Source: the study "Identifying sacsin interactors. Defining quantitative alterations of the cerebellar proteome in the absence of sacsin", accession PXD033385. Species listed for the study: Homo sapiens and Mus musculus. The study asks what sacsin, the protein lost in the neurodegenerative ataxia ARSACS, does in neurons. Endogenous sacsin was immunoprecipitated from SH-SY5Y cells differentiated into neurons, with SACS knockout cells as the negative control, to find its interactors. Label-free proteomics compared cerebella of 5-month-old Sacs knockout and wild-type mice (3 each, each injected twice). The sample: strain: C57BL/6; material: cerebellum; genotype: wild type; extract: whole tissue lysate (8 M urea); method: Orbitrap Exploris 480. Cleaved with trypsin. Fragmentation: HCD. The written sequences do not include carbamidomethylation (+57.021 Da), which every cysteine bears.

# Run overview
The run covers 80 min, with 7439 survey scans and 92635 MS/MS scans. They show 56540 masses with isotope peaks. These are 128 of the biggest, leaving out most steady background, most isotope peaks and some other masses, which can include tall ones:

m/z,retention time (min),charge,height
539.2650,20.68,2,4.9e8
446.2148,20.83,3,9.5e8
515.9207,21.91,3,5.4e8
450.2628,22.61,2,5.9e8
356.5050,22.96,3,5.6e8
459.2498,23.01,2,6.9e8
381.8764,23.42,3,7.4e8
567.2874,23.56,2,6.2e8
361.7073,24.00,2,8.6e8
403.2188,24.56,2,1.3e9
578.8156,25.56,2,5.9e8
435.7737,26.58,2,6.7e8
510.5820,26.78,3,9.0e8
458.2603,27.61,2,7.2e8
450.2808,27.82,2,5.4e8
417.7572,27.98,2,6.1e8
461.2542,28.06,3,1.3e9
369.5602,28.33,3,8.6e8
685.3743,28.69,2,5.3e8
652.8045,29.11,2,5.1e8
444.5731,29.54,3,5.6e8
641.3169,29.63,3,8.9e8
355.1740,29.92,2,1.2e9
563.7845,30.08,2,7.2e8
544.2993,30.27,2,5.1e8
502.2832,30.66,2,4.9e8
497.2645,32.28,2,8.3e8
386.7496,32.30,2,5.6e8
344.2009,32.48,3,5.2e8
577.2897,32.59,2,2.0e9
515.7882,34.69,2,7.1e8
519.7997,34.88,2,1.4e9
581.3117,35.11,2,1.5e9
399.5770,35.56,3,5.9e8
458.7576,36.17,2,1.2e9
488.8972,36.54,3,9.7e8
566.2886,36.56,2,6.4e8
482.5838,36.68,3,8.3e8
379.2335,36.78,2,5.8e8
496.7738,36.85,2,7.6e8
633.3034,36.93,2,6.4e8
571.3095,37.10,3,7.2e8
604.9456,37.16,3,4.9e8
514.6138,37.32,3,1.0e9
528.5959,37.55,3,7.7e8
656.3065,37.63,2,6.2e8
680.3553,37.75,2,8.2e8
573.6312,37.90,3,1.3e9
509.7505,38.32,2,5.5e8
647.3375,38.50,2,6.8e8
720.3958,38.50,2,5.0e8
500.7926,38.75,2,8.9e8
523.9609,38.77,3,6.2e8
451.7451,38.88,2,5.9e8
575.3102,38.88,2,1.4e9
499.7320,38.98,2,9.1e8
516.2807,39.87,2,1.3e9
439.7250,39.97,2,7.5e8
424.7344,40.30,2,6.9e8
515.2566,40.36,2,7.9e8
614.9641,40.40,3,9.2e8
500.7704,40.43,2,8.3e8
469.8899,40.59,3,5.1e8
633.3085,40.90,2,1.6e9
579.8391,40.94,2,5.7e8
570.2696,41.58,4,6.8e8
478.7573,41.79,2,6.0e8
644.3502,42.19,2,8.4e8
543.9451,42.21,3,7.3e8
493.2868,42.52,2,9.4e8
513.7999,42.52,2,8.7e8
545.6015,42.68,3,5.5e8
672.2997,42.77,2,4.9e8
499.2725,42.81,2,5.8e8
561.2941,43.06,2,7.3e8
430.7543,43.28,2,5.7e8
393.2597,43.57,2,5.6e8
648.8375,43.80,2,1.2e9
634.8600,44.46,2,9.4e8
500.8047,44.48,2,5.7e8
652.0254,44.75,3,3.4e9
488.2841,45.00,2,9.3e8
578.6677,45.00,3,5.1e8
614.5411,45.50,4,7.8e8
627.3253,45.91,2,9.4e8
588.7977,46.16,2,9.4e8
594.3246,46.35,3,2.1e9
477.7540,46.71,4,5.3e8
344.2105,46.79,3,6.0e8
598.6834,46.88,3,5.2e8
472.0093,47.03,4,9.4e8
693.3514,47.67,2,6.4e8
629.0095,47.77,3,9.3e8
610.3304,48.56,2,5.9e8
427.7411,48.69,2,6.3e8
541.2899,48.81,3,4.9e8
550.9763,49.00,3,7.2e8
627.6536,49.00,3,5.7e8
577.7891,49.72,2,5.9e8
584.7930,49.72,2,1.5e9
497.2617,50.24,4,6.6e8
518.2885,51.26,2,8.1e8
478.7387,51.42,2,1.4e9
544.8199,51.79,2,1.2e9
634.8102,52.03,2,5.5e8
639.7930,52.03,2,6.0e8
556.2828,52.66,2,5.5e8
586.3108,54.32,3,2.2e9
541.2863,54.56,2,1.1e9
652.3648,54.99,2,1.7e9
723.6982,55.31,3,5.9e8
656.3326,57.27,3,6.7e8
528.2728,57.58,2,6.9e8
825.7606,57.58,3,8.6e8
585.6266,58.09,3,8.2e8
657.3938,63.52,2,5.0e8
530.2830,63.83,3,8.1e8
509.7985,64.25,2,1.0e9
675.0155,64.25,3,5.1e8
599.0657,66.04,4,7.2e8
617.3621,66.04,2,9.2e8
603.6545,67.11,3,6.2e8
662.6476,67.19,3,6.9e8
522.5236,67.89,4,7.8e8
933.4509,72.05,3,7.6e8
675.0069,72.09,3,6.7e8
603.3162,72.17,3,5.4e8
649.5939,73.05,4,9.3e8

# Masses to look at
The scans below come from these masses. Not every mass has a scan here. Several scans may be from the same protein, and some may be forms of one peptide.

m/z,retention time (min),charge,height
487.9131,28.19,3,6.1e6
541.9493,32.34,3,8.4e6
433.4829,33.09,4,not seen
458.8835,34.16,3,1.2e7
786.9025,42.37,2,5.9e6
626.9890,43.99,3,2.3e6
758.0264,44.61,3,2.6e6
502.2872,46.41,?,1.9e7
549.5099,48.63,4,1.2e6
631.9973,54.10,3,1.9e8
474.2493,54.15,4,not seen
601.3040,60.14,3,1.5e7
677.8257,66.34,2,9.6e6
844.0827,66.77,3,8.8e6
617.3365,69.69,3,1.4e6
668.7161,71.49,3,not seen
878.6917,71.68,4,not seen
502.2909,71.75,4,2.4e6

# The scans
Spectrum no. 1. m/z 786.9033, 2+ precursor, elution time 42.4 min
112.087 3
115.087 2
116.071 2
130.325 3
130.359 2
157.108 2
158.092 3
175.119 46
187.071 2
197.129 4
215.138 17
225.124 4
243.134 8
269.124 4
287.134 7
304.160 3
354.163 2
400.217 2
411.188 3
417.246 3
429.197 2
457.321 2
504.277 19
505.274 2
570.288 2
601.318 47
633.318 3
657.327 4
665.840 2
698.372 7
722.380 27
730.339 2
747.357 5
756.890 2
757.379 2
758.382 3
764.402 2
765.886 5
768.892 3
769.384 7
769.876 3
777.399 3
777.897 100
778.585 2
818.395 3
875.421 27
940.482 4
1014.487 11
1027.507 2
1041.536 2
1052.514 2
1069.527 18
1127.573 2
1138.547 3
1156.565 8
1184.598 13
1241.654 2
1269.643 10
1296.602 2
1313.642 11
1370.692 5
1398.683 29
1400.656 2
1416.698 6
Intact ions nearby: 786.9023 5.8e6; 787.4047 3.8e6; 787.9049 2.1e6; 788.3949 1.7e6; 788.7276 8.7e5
Candidates: {"EIEGLRGANESLER": "99%"}
Source protein: Alpha-internexin (Ina, P46660)
Fragment matches:
112.087 3 imm R-NH3
115.087 2 ?
116.071 2 ?
130.325 3 ?
130.359 2 ?
157.108 2 y1-H2O
158.092 3 y1-NH3
175.119 46 y1
187.071 2 internal EG
197.129 4 ?
215.138 17 a2
225.124 4 b2-H2O
243.134 8 b2
269.124 4 ?
287.134 7 y2-NH3
304.160 3 y2
354.163 2 b3-H2O
400.217 2 y3-NH3
411.188 3 b4-H2O
417.246 3 y3
429.197 2 b4
457.321 2 ?
504.277 19 y4
505.274 2 ?
570.288 2 ?
601.318 47 y11²⁺
633.318 3 y5
657.327 4 y12-NH3²⁺
665.840 2 y12²⁺
698.372 7 ?
722.380 27 y13²⁺
730.339 2 y6-NH3
747.357 5 y6
756.890 2 ?
757.379 2 ?
758.382 3 ?
764.402 2 ?
765.886 5 ?
768.892 3 ?
769.384 7 ?
769.876 3 ?
777.399 3 ?
777.897 100 precursor-H2O²⁺
778.585 2 ?
818.395 3 y7
875.421 27 y8
940.482 4 b9
1014.487 11 y9-NH3
1027.507 2 ?
1041.536 2 a10
1052.514 2 ?
1069.527 18 b10
1127.573 2 y10-NH3
1138.547 3 b11-H2O
1156.565 8 b11
1184.598 13 y11-NH3
1241.654 2 a12
1269.643 10 b12
1296.602 2 ?
1313.642 11 y12-NH3
1370.692 5 a13
1398.683 29 b13
1400.656 2 ?
1416.698 6 ?

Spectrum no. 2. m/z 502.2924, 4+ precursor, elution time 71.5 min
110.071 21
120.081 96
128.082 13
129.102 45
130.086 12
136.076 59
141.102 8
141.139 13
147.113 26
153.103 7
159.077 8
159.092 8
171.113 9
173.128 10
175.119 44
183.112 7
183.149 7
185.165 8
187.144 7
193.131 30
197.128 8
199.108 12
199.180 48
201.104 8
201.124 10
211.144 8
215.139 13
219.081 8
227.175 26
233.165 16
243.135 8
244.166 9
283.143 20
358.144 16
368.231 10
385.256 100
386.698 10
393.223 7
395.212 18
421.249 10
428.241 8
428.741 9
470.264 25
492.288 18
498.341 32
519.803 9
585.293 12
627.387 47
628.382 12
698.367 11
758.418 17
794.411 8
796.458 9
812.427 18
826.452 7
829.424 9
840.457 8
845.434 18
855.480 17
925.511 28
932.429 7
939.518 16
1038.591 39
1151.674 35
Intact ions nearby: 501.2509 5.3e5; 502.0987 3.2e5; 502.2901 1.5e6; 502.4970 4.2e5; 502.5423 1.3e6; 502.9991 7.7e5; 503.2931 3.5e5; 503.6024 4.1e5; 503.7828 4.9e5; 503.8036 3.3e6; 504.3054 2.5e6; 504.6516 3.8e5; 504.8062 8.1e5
Candidates: {"LLEVDNRVVLPMELPIR": "99%"}
Source protein: Cytochrome c oxidase subunit 2 (Mtco2, P00405)
Fragment matches:
110.071 21 ?
120.081 96 ?
128.082 13 ?
129.102 45 ?
130.086 12 ?
136.076 59 ?
141.102 8 ?
141.139 13 ?
147.113 26 ?
153.103 7 ?
159.077 8 ?
159.092 8 ?
171.113 9 ?
173.128 10 ?
175.119 44 y1
183.112 7 ?
183.149 7 internal LP-CO
185.165 8 ?
187.144 7 ?
193.131 30 y3²⁺
197.128 8 ?
199.108 12 ?
199.180 48 a2
201.104 8 ?
201.124 10 ?
211.144 8 internal LP
215.139 13 internal LE-CO
219.081 8 ?
227.175 26 b2
233.165 16 ?
243.135 8 internal LE
244.166 9 ?
283.143 20 ?
358.144 16 internal PME
368.231 10 y3-NH3
385.256 100 y3
386.698 10 ?
393.223 7 ?
395.212 18 ?
421.249 10 ?
428.241 8 y7²⁺
428.741 9 ?
470.264 25 b8²⁺
492.288 18 ?
498.341 32 y4
519.803 9 b9²⁺
585.293 12 ?
627.387 47 y5
628.382 12 ?
698.367 11 ?
758.418 17 y6
794.411 8 ?
796.458 9 ?
812.427 18 ?
826.452 7 ?
829.424 9 ?
840.457 8 b7
845.434 18 ?
855.480 17 y7
925.511 28 ?
932.429 7 ?
939.518 16 b8
1038.591 39 b9
1151.674 35 b10

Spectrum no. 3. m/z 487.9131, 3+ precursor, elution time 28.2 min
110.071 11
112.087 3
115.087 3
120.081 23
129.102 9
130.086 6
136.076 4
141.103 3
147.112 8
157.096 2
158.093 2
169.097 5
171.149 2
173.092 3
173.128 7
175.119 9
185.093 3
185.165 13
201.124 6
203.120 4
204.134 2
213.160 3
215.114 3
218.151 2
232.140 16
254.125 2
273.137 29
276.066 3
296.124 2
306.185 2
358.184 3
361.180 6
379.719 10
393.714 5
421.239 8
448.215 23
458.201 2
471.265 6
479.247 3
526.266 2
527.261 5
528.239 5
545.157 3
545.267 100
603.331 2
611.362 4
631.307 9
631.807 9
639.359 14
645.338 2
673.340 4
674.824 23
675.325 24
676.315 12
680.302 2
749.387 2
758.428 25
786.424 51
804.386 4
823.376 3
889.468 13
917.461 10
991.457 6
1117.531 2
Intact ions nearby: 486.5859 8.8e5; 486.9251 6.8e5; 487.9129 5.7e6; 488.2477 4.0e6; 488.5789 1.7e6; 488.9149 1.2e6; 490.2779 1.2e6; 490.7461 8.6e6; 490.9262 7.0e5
Candidates: {"LSNRPAFMPSEGR": "99%"}
Source protein: Alpha-actinin-4 (Actn4, P57780) (or a close relative)
Fragment matches:
110.071 11 ?
112.087 3 imm R-NH3
115.087 3 ?
120.081 23 imm F
129.102 9 ?
130.086 6 ?
136.076 4 ?
141.103 3 internal PA-CO
147.112 8 ?
157.096 2 internal PS-CO
158.093 2 y1-NH3
169.097 5 internal PA
171.149 2 ?
173.092 3 ?
173.128 7 a2
175.119 9 y1
185.093 3 internal PS
185.165 13 ?
201.124 6 b2
203.120 4 ?
204.134 2 ?
213.160 3 ?
215.114 3 y2-NH3
218.151 2 ?
232.140 16 y2
254.125 2 ?
273.137 29 y5²⁺
276.066 3 ?
296.124 2 ?
306.185 2 ?
358.184 3 internal SNR
361.180 6 y3
379.719 10 ?
393.714 5 b7²⁺
421.239 8 ?
448.215 23 y4
458.201 2 ?
471.265 6 b4
479.247 3 ?
526.266 2 ?
527.261 5 y5-H2O
528.239 5 y5-NH3
545.157 3 ?
545.267 100 y5
603.331 2 ?
611.362 4 a6
631.307 9 y11²⁺
631.807 9 y11²⁺ M+1
639.359 14 b6
645.338 2 ?
673.340 4 ?
674.824 23 y12²⁺
675.325 24 y12²⁺ M+1
676.315 12 ?
680.302 2 ?
749.387 2 ?
758.428 25 a7
786.424 51 b7
804.386 4 ?
823.376 3 y7
889.468 13 a8
917.461 10 b8
991.457 6 y9
1117.531 2 ?

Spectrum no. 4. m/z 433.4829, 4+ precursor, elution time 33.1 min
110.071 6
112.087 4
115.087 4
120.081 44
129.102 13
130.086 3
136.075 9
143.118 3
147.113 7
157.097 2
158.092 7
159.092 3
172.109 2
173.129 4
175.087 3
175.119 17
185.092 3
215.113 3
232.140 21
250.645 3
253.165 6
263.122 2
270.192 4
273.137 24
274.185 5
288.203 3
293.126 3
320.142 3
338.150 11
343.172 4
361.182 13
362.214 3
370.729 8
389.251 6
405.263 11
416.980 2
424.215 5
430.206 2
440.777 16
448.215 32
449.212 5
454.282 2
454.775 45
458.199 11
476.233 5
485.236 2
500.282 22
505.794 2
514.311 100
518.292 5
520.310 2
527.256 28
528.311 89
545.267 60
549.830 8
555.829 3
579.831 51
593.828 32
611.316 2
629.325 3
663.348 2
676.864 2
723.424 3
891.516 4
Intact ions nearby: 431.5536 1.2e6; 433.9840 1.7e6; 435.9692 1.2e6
Relative to scan 3, the neutral mass is about 269.19 Da heavier. The peaks in common include scan 3's y1, y2, y3, y4, y5 and y5²⁺. Shifted by that mass, divided by the ion's charge: scan 3's b7²⁺ to 528.311 (b9²⁺ here).
Candidates: {"LRLSNRPAFMPSEGR": "99%"}
Source protein: Alpha-actinin-4 (Actn4, P57780) (or a close relative)
Fragment matches:
110.071 6 ?
112.087 4 imm R-NH3
115.087 4 ?
120.081 44 imm F
129.102 13 ?
130.086 3 ?
136.075 9 ?
143.118 3 ?
147.113 7 ?
157.097 2 internal PS-CO
158.092 7 y1-NH3
159.092 3 ?
172.109 2 ?
173.129 4 ?
175.087 3 ?
175.119 17 y1
185.092 3 internal PS
215.113 3 y2-NH3
232.140 21 y2
250.645 3 ?
253.165 6 b2-NH3
263.122 2 ?
270.192 4 b2
273.137 24 y5²⁺
274.185 5 ?
288.203 3 ?
293.126 3 ?
320.142 3 ?
338.150 11 ?
343.172 4 y3-H2O
361.182 13 y3
362.214 3 b6-NH3²⁺
370.729 8 b6²⁺
389.251 6 ?
405.263 11 ?
416.980 2 ?
424.215 5 ?
430.206 2 y4-H2O
440.777 16 ?
448.215 32 y4
449.212 5 ?
454.282 2 ?
454.775 45 b8²⁺
458.199 11 ?
476.233 5 ?
485.236 2 ?
500.282 22 ?
505.794 2 ?
514.311 100 ?
518.292 5 ?
520.310 2 ?
527.256 28 y5-H2O
528.311 89 b9²⁺
545.267 60 y5
549.830 8 ?
555.829 3 ?
579.831 51 ?
593.828 32 b10²⁺
611.316 2 ?
629.325 3 ?
663.348 2 ?
676.864 2 b12-H2O²⁺
723.424 3 b6-NH3
891.516 4 b8-NH3

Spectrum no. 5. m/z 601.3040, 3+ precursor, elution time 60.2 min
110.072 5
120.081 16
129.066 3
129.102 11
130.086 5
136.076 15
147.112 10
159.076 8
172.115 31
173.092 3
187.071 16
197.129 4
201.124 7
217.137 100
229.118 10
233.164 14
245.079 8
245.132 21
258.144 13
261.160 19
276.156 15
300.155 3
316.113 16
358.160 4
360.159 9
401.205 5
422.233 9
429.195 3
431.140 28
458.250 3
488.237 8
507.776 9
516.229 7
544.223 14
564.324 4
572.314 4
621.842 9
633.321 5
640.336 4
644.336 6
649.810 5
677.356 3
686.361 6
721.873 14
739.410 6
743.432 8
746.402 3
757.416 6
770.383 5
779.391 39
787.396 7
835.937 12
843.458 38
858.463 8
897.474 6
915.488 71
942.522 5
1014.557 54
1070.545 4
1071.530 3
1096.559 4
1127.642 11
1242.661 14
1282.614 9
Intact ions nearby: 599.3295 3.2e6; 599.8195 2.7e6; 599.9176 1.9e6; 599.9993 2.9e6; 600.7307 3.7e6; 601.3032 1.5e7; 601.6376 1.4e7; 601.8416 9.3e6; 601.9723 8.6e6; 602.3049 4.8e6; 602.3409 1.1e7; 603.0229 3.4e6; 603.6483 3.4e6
Candidates: {"MLDAEDIVGTLRPDEK": "99%"}
Source protein: a variant or close relative of Alpha-actinin-4 (Actn4, P57780)
Fragment matches:
110.072 5 ?
120.081 16 ?
129.066 3 ?
129.102 11 y1-H2O
130.086 5 y1-NH3
136.076 15 ?
147.112 10 y1
159.076 8 internal GT
172.115 31 ?
173.092 3 ?
187.071 16 internal DA
197.129 4 ?
201.124 7 internal LD-CO
217.137 100 a2
229.118 10 internal LD
233.164 14 ?
245.079 8 internal ED
245.132 21 b2
258.144 13 y2-H2O
261.160 19 ?
276.156 15 y2
300.155 3 internal LDA
316.113 16 internal DAE
358.160 4 internal EDI
360.159 9 b3
401.205 5 ?
422.233 9 ?
429.195 3 internal LDAE
431.140 28 internal DAED
458.250 3 y8²⁺
488.237 8 y4
507.776 9 y9²⁺
516.229 7 ?
544.223 14 ?
564.324 4 y10²⁺
572.314 4 ?
621.842 9 y11²⁺
633.321 5 ?
640.336 4 ?
644.336 6 y5
649.810 5 ?
677.356 3 y12-H2O²⁺
686.361 6 y12²⁺
721.873 14 y13²⁺
739.410 6 y6-H2O
743.432 8 ?
746.402 3 ?
757.416 6 y6
770.383 5 y14-H2O²⁺
779.391 39 y14²⁺
787.396 7 ?
835.937 12 y15²⁺
843.458 38 ?
858.463 8 y7
897.474 6 y8-H2O
915.488 71 y8
942.522 5 ?
1014.557 54 y9
1070.545 4 ?
1071.530 3 ?
1096.559 4 ?
1127.642 11 y10
1242.661 14 y11
1282.614 9 ?

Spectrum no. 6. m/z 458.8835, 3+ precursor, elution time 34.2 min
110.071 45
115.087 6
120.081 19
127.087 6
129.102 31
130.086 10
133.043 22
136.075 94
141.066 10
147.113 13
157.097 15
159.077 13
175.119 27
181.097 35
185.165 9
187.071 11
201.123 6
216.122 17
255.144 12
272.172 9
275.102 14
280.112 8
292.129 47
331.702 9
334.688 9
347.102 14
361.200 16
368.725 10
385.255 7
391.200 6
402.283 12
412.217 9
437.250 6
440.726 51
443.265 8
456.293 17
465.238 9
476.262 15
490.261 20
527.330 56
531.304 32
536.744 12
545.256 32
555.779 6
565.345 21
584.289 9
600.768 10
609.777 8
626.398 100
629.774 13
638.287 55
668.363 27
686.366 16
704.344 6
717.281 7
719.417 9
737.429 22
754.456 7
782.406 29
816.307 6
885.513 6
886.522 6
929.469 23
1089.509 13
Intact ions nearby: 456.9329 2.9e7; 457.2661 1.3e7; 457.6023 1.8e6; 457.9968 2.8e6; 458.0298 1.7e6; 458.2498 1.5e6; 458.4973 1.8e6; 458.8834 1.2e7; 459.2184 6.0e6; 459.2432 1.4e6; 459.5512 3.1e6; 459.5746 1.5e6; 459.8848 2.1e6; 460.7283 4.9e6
Candidates: {"VGECFNHAVWR": "99%"}
Source protein: Phosphatidylinositol-3-phosphatase SAC1 (Sacm1l, Q9EP69)
Fragment matches:
110.071 45 imm H
115.087 6 ?
120.081 19 imm F
127.087 6 ?
129.102 31 a2
130.086 10 ?
133.043 22 imm C(cam)
136.075 94 ?
141.066 10 ?
147.113 13 ?
157.097 15 b2
159.077 13 ?
175.119 27 y1
181.097 35 ?
185.165 9 ?
187.071 11 ?
201.123 6 ?
216.122 17 ?
255.144 12 ?
272.172 9 ?
275.102 14 ?
280.112 8 ?
292.129 47 ?
331.702 9 ?
334.688 9 y5²⁺
347.102 14 internal GEC
361.200 16 y2
368.725 10 ?
385.255 7 ?
391.200 6 ?
402.283 12 ?
412.217 9 ?
437.250 6 ?
440.726 51 ?
443.265 8 ?
456.293 17 ?
465.238 9 y7²⁺
476.262 15 ?
490.261 20 ?
527.330 56 ?
531.304 32 y4
536.744 12 y8-NH3²⁺
545.256 32 y8²⁺
555.779 6 ?
565.345 21 ?
584.289 9 ?
600.768 10 b10²⁺
609.777 8 y9²⁺
626.398 100 ?
629.774 13 y10-NH3²⁺
638.287 55 y10²⁺
668.363 27 y5
686.366 16 ?
704.344 6 ?
717.281 7 ?
719.417 9 ?
737.429 22 ?
754.456 7 ?
782.406 29 y6
816.307 6 ?
885.513 6 ?
886.522 6 ?
929.469 23 y7
1089.509 13 y8

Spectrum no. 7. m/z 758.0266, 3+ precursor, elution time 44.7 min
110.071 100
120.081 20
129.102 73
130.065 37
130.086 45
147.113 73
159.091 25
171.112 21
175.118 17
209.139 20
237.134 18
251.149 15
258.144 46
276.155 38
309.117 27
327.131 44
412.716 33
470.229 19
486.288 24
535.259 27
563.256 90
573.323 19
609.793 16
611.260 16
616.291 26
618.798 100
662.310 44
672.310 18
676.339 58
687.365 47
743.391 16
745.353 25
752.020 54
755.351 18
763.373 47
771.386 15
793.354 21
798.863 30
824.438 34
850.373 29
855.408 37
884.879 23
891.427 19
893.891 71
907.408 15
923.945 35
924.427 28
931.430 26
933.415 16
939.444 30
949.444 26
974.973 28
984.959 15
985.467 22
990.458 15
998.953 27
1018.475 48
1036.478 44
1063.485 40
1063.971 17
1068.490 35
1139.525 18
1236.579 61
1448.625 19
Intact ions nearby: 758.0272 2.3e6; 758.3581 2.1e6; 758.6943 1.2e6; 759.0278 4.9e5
Candidates: {"[-17.0265]-QSQVHLSWSPAEDHNSPIEK": "99%"}
Source protein: Neural cell adhesion molecule L1 (L1cam, P11627)
Fragment matches:
110.071 100 imm H
120.081 20 ?
129.102 73 y1-H2O
130.065 37 ?
130.086 45 y1-NH3
147.113 73 y1
159.091 25 imm W
171.112 21 ?
175.118 17 ?
209.139 20 internal VH-CO
237.134 18 internal VH
251.149 15 internal HL
258.144 46 y2-H2O
276.155 38 y2
309.117 27 b3-H2O
327.131 44 b3
412.716 33 y7²⁺
470.229 19 y8²⁺
486.288 24 y4
535.259 27 a5
563.256 90 b5
573.323 19 y5
609.793 16 y11-H2O²⁺
611.260 16 ?
616.291 26 ?
618.798 100 y11²⁺
662.310 44 y12²⁺
672.310 18 ?
676.339 58 b6
687.365 47 y6
743.391 16 ?
745.353 25 b7-H2O
752.020 54 precursor-H2O³⁺
755.351 18 y13²⁺
763.373 47 b7
771.386 15 ?
793.354 21 b14²⁺
798.863 30 y14²⁺
824.438 34 y7
850.373 29 b15²⁺
855.408 37 y15²⁺
884.879 23 b16-H2O²⁺
891.427 19 ?
893.891 71 b16²⁺
907.408 15 ?
923.945 35 y16²⁺
924.427 28 ?
931.430 26 b8-H2O
933.415 16 b17-H2O²⁺
939.444 30 y8
949.444 26 b8
974.973 28 ?
984.959 15 ?
985.467 22 ?
990.458 15 b18-NH3²⁺
998.953 27 b18²⁺
1018.475 48 b9-H2O
1036.478 44 b9
1063.485 40 b19²⁺
1063.971 17 ?
1068.490 35 y9
1139.525 18 y10
1236.579 61 y11
1448.625 19 b13

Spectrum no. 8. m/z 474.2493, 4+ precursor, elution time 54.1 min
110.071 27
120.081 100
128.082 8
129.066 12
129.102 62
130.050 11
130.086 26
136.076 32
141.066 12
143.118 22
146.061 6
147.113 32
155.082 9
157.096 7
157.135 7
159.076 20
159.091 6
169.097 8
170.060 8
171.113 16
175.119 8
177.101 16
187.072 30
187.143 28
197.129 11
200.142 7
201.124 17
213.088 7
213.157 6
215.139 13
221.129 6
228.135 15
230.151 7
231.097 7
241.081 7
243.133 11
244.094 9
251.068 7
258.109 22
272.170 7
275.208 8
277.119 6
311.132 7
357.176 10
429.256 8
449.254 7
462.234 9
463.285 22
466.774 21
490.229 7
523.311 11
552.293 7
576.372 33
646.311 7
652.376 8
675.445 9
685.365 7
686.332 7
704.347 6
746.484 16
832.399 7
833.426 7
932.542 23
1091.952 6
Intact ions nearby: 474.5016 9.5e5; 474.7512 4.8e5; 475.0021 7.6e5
Candidates: {"VGEGFEETLGEAVISTKK": "50%", "VGEGFEETLGEAVLSTKK": "50%"}
I/L variants: identical fragment masses.
Source protein: Alpha-internexin (Ina, P46660)
Fragment matches (first sequence):
110.071 27 ?
120.081 100 imm F
128.082 8 ?
129.066 12 ?
129.102 62 a2
130.050 11 ?
130.086 26 y1-NH3
136.076 32 ?
141.066 12 ?
143.118 22 internal LG-CO
146.061 6 ?
147.113 32 y1
155.082 9 ?
157.096 7 b2
157.135 7 ?
159.076 20 internal GE-CO
159.091 6 ?
169.097 8 ?
170.060 8 ?
171.113 16 internal LG
175.119 8 ?
177.101 16 ?
187.072 30 internal GE
187.143 28 internal TL-CO
197.129 11 internal TL-H2O
200.142 7 ?
201.124 17 internal IS
213.088 7 internal ET-H2O
213.157 6 ?
215.139 13 internal TL
221.129 6 ?
228.135 15 ?
230.151 7 internal TK
231.097 7 internal ET
241.081 7 ?
243.133 11 ?
244.094 9 internal GEG
251.068 7 ?
258.109 22 internal GEA
272.170 7 ?
275.208 8 y2
277.119 6 internal FE
311.132 7 ?
357.176 10 internal GEAV
429.256 8 y8-H2O²⁺
449.254 7 ?
462.234 9 a5
463.285 22 y4
466.774 21 y9²⁺
490.229 7 b5
523.311 11 y10²⁺
552.293 7 ?
576.372 33 y5
646.311 7 ?
652.376 8 ?
675.445 9 y6
685.365 7 ?
686.332 7 ?
704.347 6 ?
746.484 16 y7
832.399 7 ?
833.426 7 ?
932.542 23 y9
1091.952 6 ?

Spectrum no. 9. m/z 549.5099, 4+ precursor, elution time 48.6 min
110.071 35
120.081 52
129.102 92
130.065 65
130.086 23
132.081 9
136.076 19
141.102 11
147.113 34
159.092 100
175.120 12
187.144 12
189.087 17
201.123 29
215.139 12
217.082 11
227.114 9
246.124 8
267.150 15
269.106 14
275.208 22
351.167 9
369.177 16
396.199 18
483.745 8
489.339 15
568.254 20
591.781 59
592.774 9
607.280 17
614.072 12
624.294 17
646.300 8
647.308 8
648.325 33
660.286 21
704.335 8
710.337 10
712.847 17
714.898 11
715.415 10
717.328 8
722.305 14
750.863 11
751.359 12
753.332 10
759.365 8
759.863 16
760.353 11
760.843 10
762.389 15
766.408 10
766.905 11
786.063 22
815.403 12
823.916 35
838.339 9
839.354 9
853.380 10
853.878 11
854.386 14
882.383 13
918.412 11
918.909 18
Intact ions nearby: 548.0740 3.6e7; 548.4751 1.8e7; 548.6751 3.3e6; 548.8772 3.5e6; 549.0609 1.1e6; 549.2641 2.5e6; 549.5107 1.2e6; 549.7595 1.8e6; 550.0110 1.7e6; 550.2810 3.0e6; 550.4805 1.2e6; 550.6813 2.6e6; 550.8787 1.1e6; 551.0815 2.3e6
Candidates: {"EQRPMEELSEEDRFMLR": "90%"}
Source protein: Formin-like protein 1 (Fmnl1, Q9JL26)
Fragment matches:
110.071 35 ?
120.081 52 imm F
129.102 92 ?
130.065 65 ?
130.086 23 ?
132.081 9 ?
136.076 19 ?
141.102 11 ?
147.113 34 ?
159.092 100 ?
175.120 12 y1
187.144 12 ?
189.087 17 ?
201.123 29 ?
215.139 12 ?
217.082 11 ?
227.114 9 ?
246.124 8 ?
267.150 15 ?
269.106 14 ?
275.208 22 ?
351.167 9 ?
369.177 16 ?
396.199 18 b3-H2O
483.745 8 y7²⁺
489.339 15 ?
568.254 20 ?
591.781 59 y9²⁺
592.774 9 ?
607.280 17 ?
614.072 12 ?
624.294 17 b5-H2O
646.300 8 ?
647.308 8 ?
648.325 33 y10²⁺
660.286 21 ?
704.335 8 y11-NH3²⁺
710.337 10 ?
712.847 17 y11²⁺
714.898 11 ?
715.415 10 ?
717.328 8 ?
722.305 14 ?
750.863 11 ?
751.359 12 ?
753.332 10 b6-H2O
759.365 8 ?
759.863 16 ?
760.353 11 ?
760.843 10 ?
762.389 15 ?
766.408 10 ?
766.905 11 ?
786.063 22 ?
815.403 12 ?
823.916 35 ?
838.339 9 ?
839.354 9 ?
853.380 10 ?
853.878 11 ?
854.386 14 ?
882.383 13 b7-H2O
918.412 11 ?
918.909 18 ?

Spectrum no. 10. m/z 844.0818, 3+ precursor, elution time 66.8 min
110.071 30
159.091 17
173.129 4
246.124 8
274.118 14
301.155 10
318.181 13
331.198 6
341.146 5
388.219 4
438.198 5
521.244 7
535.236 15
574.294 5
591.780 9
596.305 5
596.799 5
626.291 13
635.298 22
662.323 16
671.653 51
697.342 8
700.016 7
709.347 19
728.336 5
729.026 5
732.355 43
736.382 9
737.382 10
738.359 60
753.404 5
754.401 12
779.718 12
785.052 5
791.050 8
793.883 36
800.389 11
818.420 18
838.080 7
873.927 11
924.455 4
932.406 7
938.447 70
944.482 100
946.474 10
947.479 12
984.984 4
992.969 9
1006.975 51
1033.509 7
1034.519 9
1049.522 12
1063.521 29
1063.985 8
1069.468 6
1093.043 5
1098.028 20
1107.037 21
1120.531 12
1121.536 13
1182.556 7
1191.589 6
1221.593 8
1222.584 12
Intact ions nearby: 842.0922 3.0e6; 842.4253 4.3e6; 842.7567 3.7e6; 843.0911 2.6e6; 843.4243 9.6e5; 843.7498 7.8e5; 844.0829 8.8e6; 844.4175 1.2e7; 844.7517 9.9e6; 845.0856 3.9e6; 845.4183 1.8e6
Candidates: {"SIDRPFIDPQRYEEEHLSWL": "90%"}
Source protein: Vacuolar protein sorting-associated protein 18 homolog (Vps18, Q8R307)
Fragment matches:
110.071 30 imm H
159.091 17 imm W
173.129 4 a2
246.124 8 internal SW-CO
274.118 14 internal SW
301.155 10 ?
318.181 13 y2
331.198 6 ?
341.146 5 internal DPQ
388.219 4 ?
438.198 5 ?
521.244 7 ?
535.236 15 ?
574.294 5 ?
591.780 9 ?
596.305 5 ?
596.799 5 ?
626.291 13 ?
635.298 22 ?
662.323 16 ?
671.653 51 ?
697.342 8 ?
700.016 7 ?
709.347 19 ?
728.336 5 ?
729.026 5 ?
732.355 43 ?
736.382 9 ?
737.382 10 ?
738.359 60 ?
753.404 5 ?
754.401 12 ?
779.718 12 ?
785.052 5 ?
791.050 8 ?
793.883 36 y12²⁺
800.389 11 ?
818.420 18 ?
838.080 7 precursor-H2O³⁺
873.927 11 b14²⁺
924.455 4 ?
932.406 7 ?
938.447 70 b15²⁺
944.482 100 b8
946.474 10 ?
947.479 12 ?
984.984 4 ?
992.969 9 ?
1006.975 51 b16²⁺
1033.509 7 ?
1034.519 9 ?
1049.522 12 ?
1063.521 29 b17²⁺
1063.985 8 ?
1069.468 6 ?
1093.043 5 ?
1098.028 20 b18-H2O²⁺
1107.037 21 b18²⁺
1120.531 12 ?
1121.536 13 ?
1182.556 7 ?
1191.589 6 ?
1221.593 8 ?
1222.584 12 ?

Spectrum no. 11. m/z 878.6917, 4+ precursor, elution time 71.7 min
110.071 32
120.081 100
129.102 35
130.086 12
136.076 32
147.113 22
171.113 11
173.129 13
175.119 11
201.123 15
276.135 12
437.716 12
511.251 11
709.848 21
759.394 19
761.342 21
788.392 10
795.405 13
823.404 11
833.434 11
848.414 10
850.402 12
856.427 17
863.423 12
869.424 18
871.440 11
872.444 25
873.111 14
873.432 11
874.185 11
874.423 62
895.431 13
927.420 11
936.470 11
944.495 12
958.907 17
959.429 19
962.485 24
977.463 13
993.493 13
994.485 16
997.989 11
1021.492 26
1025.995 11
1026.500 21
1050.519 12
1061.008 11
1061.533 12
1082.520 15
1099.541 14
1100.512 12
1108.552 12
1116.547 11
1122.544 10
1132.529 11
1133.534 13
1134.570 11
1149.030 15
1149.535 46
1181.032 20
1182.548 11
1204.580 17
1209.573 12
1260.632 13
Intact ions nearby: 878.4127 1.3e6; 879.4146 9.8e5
Candidates: {"[-17.0265]-QILELEERHSAEVAGYQDSIGQLESDLRNTK": "90%"}
Source protein: Alpha-internexin (Ina, P46660)
Fragment matches:
110.071 32 imm H
120.081 100 ?
129.102 35 y1-H2O
130.086 12 y1-NH3
136.076 32 imm Y
147.113 22 y1
171.113 11 ?
173.129 13 ?
175.119 11 ?
201.123 15 ?
276.135 12 ?
437.716 12 ?
511.251 11 ?
709.848 21 b12²⁺
759.394 19 b13²⁺
761.342 21 ?
788.392 10 y14²⁺
795.405 13 ?
823.404 11 b15²⁺
833.434 11 y7
848.414 10 ?
850.402 12 ?
856.427 17 ?
863.423 12 ?
869.424 18 ?
871.440 11 ?
872.444 25 ?
873.111 14 ?
873.432 11 ?
874.185 11 precursor-H2O⁴⁺
874.423 62 precursor-NH3⁴⁺
895.431 13 ?
927.420 11 ?
936.470 11 ?
944.495 12 y8-H2O
958.907 17 ?
959.429 19 ?
962.485 24 y8
977.463 13 ?
993.493 13 ?
994.485 16 ?
997.989 11 y18²⁺
1021.492 26 ?
1025.995 11 ?
1026.500 21 b18²⁺
1050.519 12 ?
1061.008 11 b19-H2O²⁺
1061.533 12 ?
1082.520 15 ?
1099.541 14 ?
1100.512 12 ?
1108.552 12 ?
1116.547 11 ?
1122.544 10 b30³⁺
1132.529 11 ?
1133.534 13 ?
1134.570 11 ?
1149.030 15 ?
1149.535 46 ?
1181.032 20 ?
1182.548 11 y22-NH3²⁺
1204.580 17 ?
1209.573 12 ?
1260.632 13 y11

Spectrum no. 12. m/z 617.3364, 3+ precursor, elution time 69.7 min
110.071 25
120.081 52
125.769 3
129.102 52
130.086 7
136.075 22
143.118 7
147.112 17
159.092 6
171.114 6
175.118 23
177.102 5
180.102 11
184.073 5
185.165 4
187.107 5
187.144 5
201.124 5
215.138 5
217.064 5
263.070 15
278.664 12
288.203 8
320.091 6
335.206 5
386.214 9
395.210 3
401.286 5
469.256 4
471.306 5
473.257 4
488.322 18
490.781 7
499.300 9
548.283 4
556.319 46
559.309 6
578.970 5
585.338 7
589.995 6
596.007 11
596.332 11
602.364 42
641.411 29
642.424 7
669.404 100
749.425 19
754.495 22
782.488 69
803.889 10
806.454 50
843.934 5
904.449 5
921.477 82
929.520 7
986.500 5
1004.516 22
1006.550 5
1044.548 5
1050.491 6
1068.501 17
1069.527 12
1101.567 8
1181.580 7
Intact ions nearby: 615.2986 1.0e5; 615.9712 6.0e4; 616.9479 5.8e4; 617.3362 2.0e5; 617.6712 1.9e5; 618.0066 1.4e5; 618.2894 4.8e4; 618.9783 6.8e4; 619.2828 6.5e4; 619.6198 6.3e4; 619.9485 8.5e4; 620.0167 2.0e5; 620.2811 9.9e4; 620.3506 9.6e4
Candidates: {"RTQLGLLM[+15.9949]DGFNSLLR": "99%"}
Source protein: Phosphatidylinositol-3-phosphatase SAC1 (Sacm1l, Q9EP69)
Fragment matches:
110.071 25 ?
120.081 52 imm F
125.769 3 ?
129.102 52 ?
130.086 7 ?
136.075 22 ?
143.118 7 internal LG-CO
147.112 17 ?
159.092 6 ?
171.114 6 internal LG
175.118 23 y1
177.102 5 ?
180.102 11 ?
184.073 5 ?
185.165 4 ?
187.107 5 ?
187.144 5 ?
201.124 5 internal SL
215.138 5 ?
217.064 5 ?
263.070 15 internal M[+15.9949]D
278.664 12 b5²⁺
288.203 8 y2
320.091 6 internal M[+15.9949]DG
335.206 5 b6²⁺
386.214 9 b3
395.210 3 y7-NH3²⁺
401.286 5 y3
469.256 4 ?
471.306 5 a4
473.257 4 ?
488.322 18 y4
490.781 7 ?
499.300 9 b4
548.283 4 ?
556.319 46 b5
559.309 6 ?
578.970 5 ?
585.338 7 y5-NH3
589.995 6 ?
596.007 11 precursor-CH4SO³⁺
596.332 11 ?
602.364 42 y5
641.411 29 a6
642.424 7 ?
669.404 100 b6
749.425 19 y6
754.495 22 a7
782.488 69 b7
803.889 10 ?
806.454 50 y7
843.934 5 ?
904.449 5 y8-NH3
921.477 82 y8
929.520 7 b8
986.500 5 ?
1004.516 22 y9-CH4SO
1006.550 5 ?
1044.548 5 b9
1050.491 6 y9-H2O
1068.501 17 y9
1069.527 12 ?
1101.567 8 b10
1181.580 7 y10

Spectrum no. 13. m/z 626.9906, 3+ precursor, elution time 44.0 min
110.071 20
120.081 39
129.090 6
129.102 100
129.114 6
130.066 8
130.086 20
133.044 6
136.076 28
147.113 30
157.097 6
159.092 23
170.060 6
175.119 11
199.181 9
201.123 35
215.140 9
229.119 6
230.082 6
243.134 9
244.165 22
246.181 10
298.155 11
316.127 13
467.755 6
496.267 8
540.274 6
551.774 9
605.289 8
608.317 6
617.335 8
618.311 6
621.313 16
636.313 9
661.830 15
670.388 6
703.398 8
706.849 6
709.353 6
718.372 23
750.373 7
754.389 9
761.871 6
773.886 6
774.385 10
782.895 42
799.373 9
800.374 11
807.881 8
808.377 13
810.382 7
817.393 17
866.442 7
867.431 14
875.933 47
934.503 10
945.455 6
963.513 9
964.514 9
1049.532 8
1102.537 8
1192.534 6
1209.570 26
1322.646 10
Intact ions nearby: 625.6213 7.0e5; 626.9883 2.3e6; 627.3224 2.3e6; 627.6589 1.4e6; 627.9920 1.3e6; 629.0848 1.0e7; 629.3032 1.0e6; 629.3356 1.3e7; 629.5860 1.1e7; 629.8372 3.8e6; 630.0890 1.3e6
Candidates: {"KWELICDQERFQVK": "99%"}
Source protein: Formin-like protein 1 (Fmnl1, Q9JL26) (or a close relative)
Fragment matches:
110.071 20 ?
120.081 39 imm F
129.090 6 ?
129.102 100 y1-H2O
129.114 6 imm R
130.066 8 ?
130.086 20 y1-NH3
133.044 6 imm C(cam)
136.076 28 ?
147.113 30 y1
157.097 6 ?
159.092 23 imm W
170.060 6 ?
175.119 11 ?
199.181 9 ?
201.123 35 ?
215.140 9 internal EL-CO
229.119 6 ?
230.082 6 ?
243.134 9 internal EL
244.165 22 ?
246.181 10 y2
298.155 11 b2-NH3
316.127 13 internal WE
467.755 6 y7²⁺
496.267 8 ?
540.274 6 b4-NH3
551.774 9 ?
605.289 8 y9²⁺
608.317 6 ?
617.335 8 ?
618.311 6 ?
621.313 16 precursor-NH3³⁺
636.313 9 ?
661.830 15 y10²⁺
670.388 6 b5
703.398 8 ?
706.849 6 ?
709.353 6 ?
718.372 23 y11²⁺
750.373 7 ?
754.389 9 ?
761.871 6 ?
773.886 6 y12-H2O²⁺
774.385 10 y12-NH3²⁺
782.895 42 y12²⁺
799.373 9 ?
800.374 11 ?
807.881 8 ?
808.377 13 b12-H2O²⁺
810.382 7 ?
817.393 17 b12²⁺
866.442 7 ?
867.431 14 y13-NH3²⁺
875.933 47 y13²⁺
934.503 10 y7
945.455 6 b7
963.513 9 ?
964.514 9 ?
1049.532 8 y8
1102.537 8 ?
1192.534 6 y9-NH3
1209.570 26 y9
1322.646 10 y10

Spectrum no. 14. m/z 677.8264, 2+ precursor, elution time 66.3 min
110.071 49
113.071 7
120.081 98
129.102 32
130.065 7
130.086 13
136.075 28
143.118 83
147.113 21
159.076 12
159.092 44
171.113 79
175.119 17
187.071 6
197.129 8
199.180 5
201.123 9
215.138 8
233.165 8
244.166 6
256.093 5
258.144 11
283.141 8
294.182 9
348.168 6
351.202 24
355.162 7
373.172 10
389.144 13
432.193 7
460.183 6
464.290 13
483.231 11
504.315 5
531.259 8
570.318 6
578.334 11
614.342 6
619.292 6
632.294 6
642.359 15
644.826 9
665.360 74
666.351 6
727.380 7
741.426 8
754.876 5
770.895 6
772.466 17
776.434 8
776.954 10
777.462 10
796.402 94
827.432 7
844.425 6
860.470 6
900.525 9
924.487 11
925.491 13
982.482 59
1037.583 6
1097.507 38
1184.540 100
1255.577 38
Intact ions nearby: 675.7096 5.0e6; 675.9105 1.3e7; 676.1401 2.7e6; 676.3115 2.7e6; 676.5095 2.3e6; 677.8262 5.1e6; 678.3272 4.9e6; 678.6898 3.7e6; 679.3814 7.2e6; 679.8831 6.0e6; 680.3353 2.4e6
Candidates: {"VASDWMSNLGFK": "99%"}
Source protein: Formin-like protein 1 (Fmnl1, Q9JL26)
Fragment matches:
110.071 49 ?
113.071 7 ?
120.081 98 imm F
129.102 32 y1-H2O
130.065 7 ?
130.086 13 y1-NH3
136.075 28 ?
143.118 83 a2
147.113 21 y1
159.076 12 internal AS
159.092 44 imm W
171.113 79 b2
175.119 17 ?
187.071 6 ?
197.129 8 ?
199.180 5 ?
201.123 9 ?
215.138 8 ?
233.165 8 ?
244.166 6 ?
256.093 5 ?
258.144 11 b3
283.141 8 ?
294.182 9 y2
348.168 6 ?
351.202 24 y3
355.162 7 b4-H2O
373.172 10 b4
389.144 13 internal SDW
432.193 7 ?
460.183 6 internal ASDW
464.290 13 y4
483.231 11 y8-NH3²⁺
504.315 5 ?
531.259 8 ?
570.318 6 ?
578.334 11 y5
614.342 6 ?
619.292 6 y11-H2O²⁺
632.294 6 ?
642.359 15 ?
644.826 9 ?
665.360 74 y6
666.351 6 ?
727.380 7 ?
741.426 8 ?
754.876 5 ?
770.895 6 ?
772.466 17 ?
776.434 8 ?
776.954 10 ?
777.462 10 ?
796.402 94 y7
827.432 7 ?
844.425 6 ?
860.470 6 ?
900.525 9 ?
924.487 11 ?
925.491 13 ?
982.482 59 y8
1037.583 6 ?
1097.507 38 y9
1184.540 100 y10
1255.577 38 y11

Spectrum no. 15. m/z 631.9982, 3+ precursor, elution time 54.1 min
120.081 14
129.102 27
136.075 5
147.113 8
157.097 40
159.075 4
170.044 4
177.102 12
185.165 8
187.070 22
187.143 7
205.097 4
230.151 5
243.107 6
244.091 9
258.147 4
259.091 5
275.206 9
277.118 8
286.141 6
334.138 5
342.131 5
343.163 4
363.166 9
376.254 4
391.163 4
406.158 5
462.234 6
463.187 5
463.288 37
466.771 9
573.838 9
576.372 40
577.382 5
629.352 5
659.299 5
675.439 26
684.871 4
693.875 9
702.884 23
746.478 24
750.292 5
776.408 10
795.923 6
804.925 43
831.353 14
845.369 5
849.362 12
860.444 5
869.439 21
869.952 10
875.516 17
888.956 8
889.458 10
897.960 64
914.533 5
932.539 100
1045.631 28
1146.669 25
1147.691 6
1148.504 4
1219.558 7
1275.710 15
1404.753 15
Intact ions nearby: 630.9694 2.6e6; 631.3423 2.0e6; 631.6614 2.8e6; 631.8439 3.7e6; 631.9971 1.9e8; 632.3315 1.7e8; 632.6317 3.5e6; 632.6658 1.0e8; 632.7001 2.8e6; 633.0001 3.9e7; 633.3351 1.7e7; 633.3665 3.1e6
Candidates: {"VGEGFEETLGEAVISTKK": "50%", "VGEGFEETLGEAVLSTKK": "50%"}
I/L variants: identical fragment masses.
Source protein: Alpha-internexin (Ina, P46660)
Fragment matches (first sequence):
120.081 14 imm F
129.102 27 a2
136.075 5 ?
147.113 8 y1
157.097 40 b2
159.075 4 internal GE-CO
170.044 4 ?
177.102 12 internal GF-CO
185.165 8 ?
187.070 22 internal GE
187.143 7 ?
205.097 4 internal GF
230.151 5 internal TK
243.107 6 ?
244.091 9 internal GEG
258.147 4 a3
259.091 5 internal EE
275.206 9 y2
277.118 8 internal FE
286.141 6 b3
334.138 5 internal EGF
342.131 5 ?
343.163 4 b4
363.166 9 ?
376.254 4 y3
391.163 4 internal GEGF
406.158 5 internal FEE
462.234 6 ?
463.187 5 ?
463.288 37 y4
466.771 9 y9²⁺
573.838 9 y11²⁺
576.372 40 y5
577.382 5 ?
629.352 5 y12-H2O²⁺
659.299 5 ?
675.439 26 y6
684.871 4 ?
693.875 9 y13-H2O²⁺
702.884 23 y13²⁺
746.478 24 y7
750.292 5 ?
776.408 10 y14²⁺
795.923 6 y15-H2O²⁺
804.925 43 y15²⁺
831.353 14 b8-H2O
845.369 5 ?
849.362 12 b8
860.444 5 y16-H2O²⁺
869.439 21 y16²⁺
869.952 10 ?
875.516 17 y8
888.956 8 y17-H2O²⁺
889.458 10 y17-NH3²⁺
897.960 64 y17²⁺
914.533 5 y9-H2O
932.539 100 y9
1045.631 28 y10
1146.669 25 y11
1147.691 6 ?
1148.504 4 b11
1219.558 7 b12
1275.710 15 y12
1404.753 15 y13

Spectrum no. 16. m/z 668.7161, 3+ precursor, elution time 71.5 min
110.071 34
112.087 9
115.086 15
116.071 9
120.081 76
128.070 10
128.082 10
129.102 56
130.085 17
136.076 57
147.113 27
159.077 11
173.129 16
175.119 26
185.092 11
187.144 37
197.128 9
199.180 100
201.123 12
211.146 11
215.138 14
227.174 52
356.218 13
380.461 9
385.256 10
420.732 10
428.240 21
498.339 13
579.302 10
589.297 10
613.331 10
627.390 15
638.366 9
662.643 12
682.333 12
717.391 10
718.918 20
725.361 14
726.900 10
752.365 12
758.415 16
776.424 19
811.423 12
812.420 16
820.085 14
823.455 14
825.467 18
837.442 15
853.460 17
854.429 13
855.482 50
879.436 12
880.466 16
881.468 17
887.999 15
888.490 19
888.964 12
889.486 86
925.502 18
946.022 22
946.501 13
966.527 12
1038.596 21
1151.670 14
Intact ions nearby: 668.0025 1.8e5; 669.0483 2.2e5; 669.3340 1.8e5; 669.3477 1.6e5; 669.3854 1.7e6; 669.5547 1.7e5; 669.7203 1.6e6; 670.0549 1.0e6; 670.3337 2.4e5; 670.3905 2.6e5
Compared with scan 2, this peptide measures about 2.01 Da lighter. Recurring here: that scan's b2, b9, b10, y1, y3 and y4. Moved by the same mass: that scan's y7 to 853.460.
Candidates: {"LLEVDNRVVLPM[+15.9949]E[-18.0106]LPIR": "75%", "LLEVDNRVVLP[+15.9949]ME[-18.0106]LPIR": "5%"}
Too few site-determining ions to place the modification firmly.
Source protein: Cytochrome c oxidase subunit 2 (Mtco2, P00405), if the peptide is right
Fragment matches (first sequence):
110.071 34 ?
112.087 9 imm R-NH3
115.086 15 ?
116.071 9 ?
120.081 76 ?
128.070 10 ?
128.082 10 ?
129.102 56 ?
130.085 17 ?
136.076 57 ?
147.113 27 ?
159.077 11 ?
173.129 16 ?
175.119 26 y1
185.092 11 ?
187.144 37 ?
197.128 9 ?
199.180 100 a2
201.123 12 ?
211.146 11 ?
215.138 14 ?
227.174 52 b2
356.218 13 b3
380.461 9 ?
385.256 10 y3
420.732 10 b7²⁺
428.240 21 ?
498.339 13 y4
579.302 10 ?
589.297 10 ?
613.331 10 ?
627.390 15 ?
638.366 9 ?
662.643 12 ?
682.333 12 ?
717.391 10 ?
718.918 20 ?
725.361 14 ?
726.900 10 ?
752.365 12 ?
758.415 16 ?
776.424 19 ?
811.423 12 ?
812.420 16 ?
820.085 14 ?
823.455 14 ?
825.467 18 ?
837.442 15 ?
853.460 17 y7
854.429 13 ?
855.482 50 ?
879.436 12 ?
880.466 16 ?
881.468 17 ?
887.999 15 ?
888.490 19 ?
888.964 12 ?
889.486 86 y15²⁺
925.502 18 ?
946.022 22 y16²⁺
946.501 13 ?
966.527 12 ?
1038.596 21 b9
1151.670 14 b10

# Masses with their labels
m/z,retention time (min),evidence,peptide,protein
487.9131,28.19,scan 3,LSNRPAFMPSEGR,Actn4 (or a close relative)
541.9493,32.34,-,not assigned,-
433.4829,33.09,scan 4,LRLSNRPAFMPSEGR,Actn4 (or a close relative)
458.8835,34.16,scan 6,VGECFNHAVWR,Sacm1l
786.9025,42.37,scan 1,EIEGLRGANESLER,Ina
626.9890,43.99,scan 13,KWELICDQERFQVK,Fmnl1 (or a close relative)
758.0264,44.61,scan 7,[-17.0265]-QSQVHLSWSPAEDHNSPIEK,L1cam
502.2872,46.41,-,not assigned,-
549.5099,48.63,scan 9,EQRPMEELSEEDRFMLR,Fmnl1
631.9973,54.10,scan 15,VGEGFEETLGEAVISTKK (I or L uncertain),Ina
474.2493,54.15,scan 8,VGEGFEETLGEAVISTKK (I or L uncertain),Ina
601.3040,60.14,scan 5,MLDAEDIVGTLRPDEK,a variant or close relative of Actn4
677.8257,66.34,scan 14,VASDWMSNLGFK,Fmnl1
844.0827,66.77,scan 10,SIDRPFIDPQRYEEEHLSWL,Vps18
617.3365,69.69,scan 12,RTQLGLLM[+15.9949]DGFNSLLR,Sacm1l
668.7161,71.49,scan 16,LLEVDNRVVLPM[+15.9949]E[-18.0106]LPIR (uncertain),"Mtco2, if the peptide is right"
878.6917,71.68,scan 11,[-17.0265]-QILELEERHSAEVAGYQDSIGQLESDLRNTK,Ina
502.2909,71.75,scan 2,LLEVDNRVVLPMELPIR,Mtco2

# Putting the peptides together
- Scans 1, 8, 11 and 15: 3 peptides of Alpha-internexin (Ina, P46660). These scans cover residues 325-369 and 468-485 of its 501 residues.
- Scans 3, 4 and 5: 3 peptides of Alpha-actinin-4 (Actn4, P57780) or of its close relatives.
- Scans 6 and 12: 2 peptides of Phosphatidylinositol-3-phosphatase SAC1 (Sacm1l, Q9EP69). These scans cover residues 81-91 and 465-480 of its 587 residues.
- Scans 9, 13 and 14: 3 peptides of Formin-like protein 1 (Fmnl1, Q9JL26). These scans cover residues 64-77, 100-111 and 766-782 of its 1094 residues. 1 of the peptides could also come from a close relative.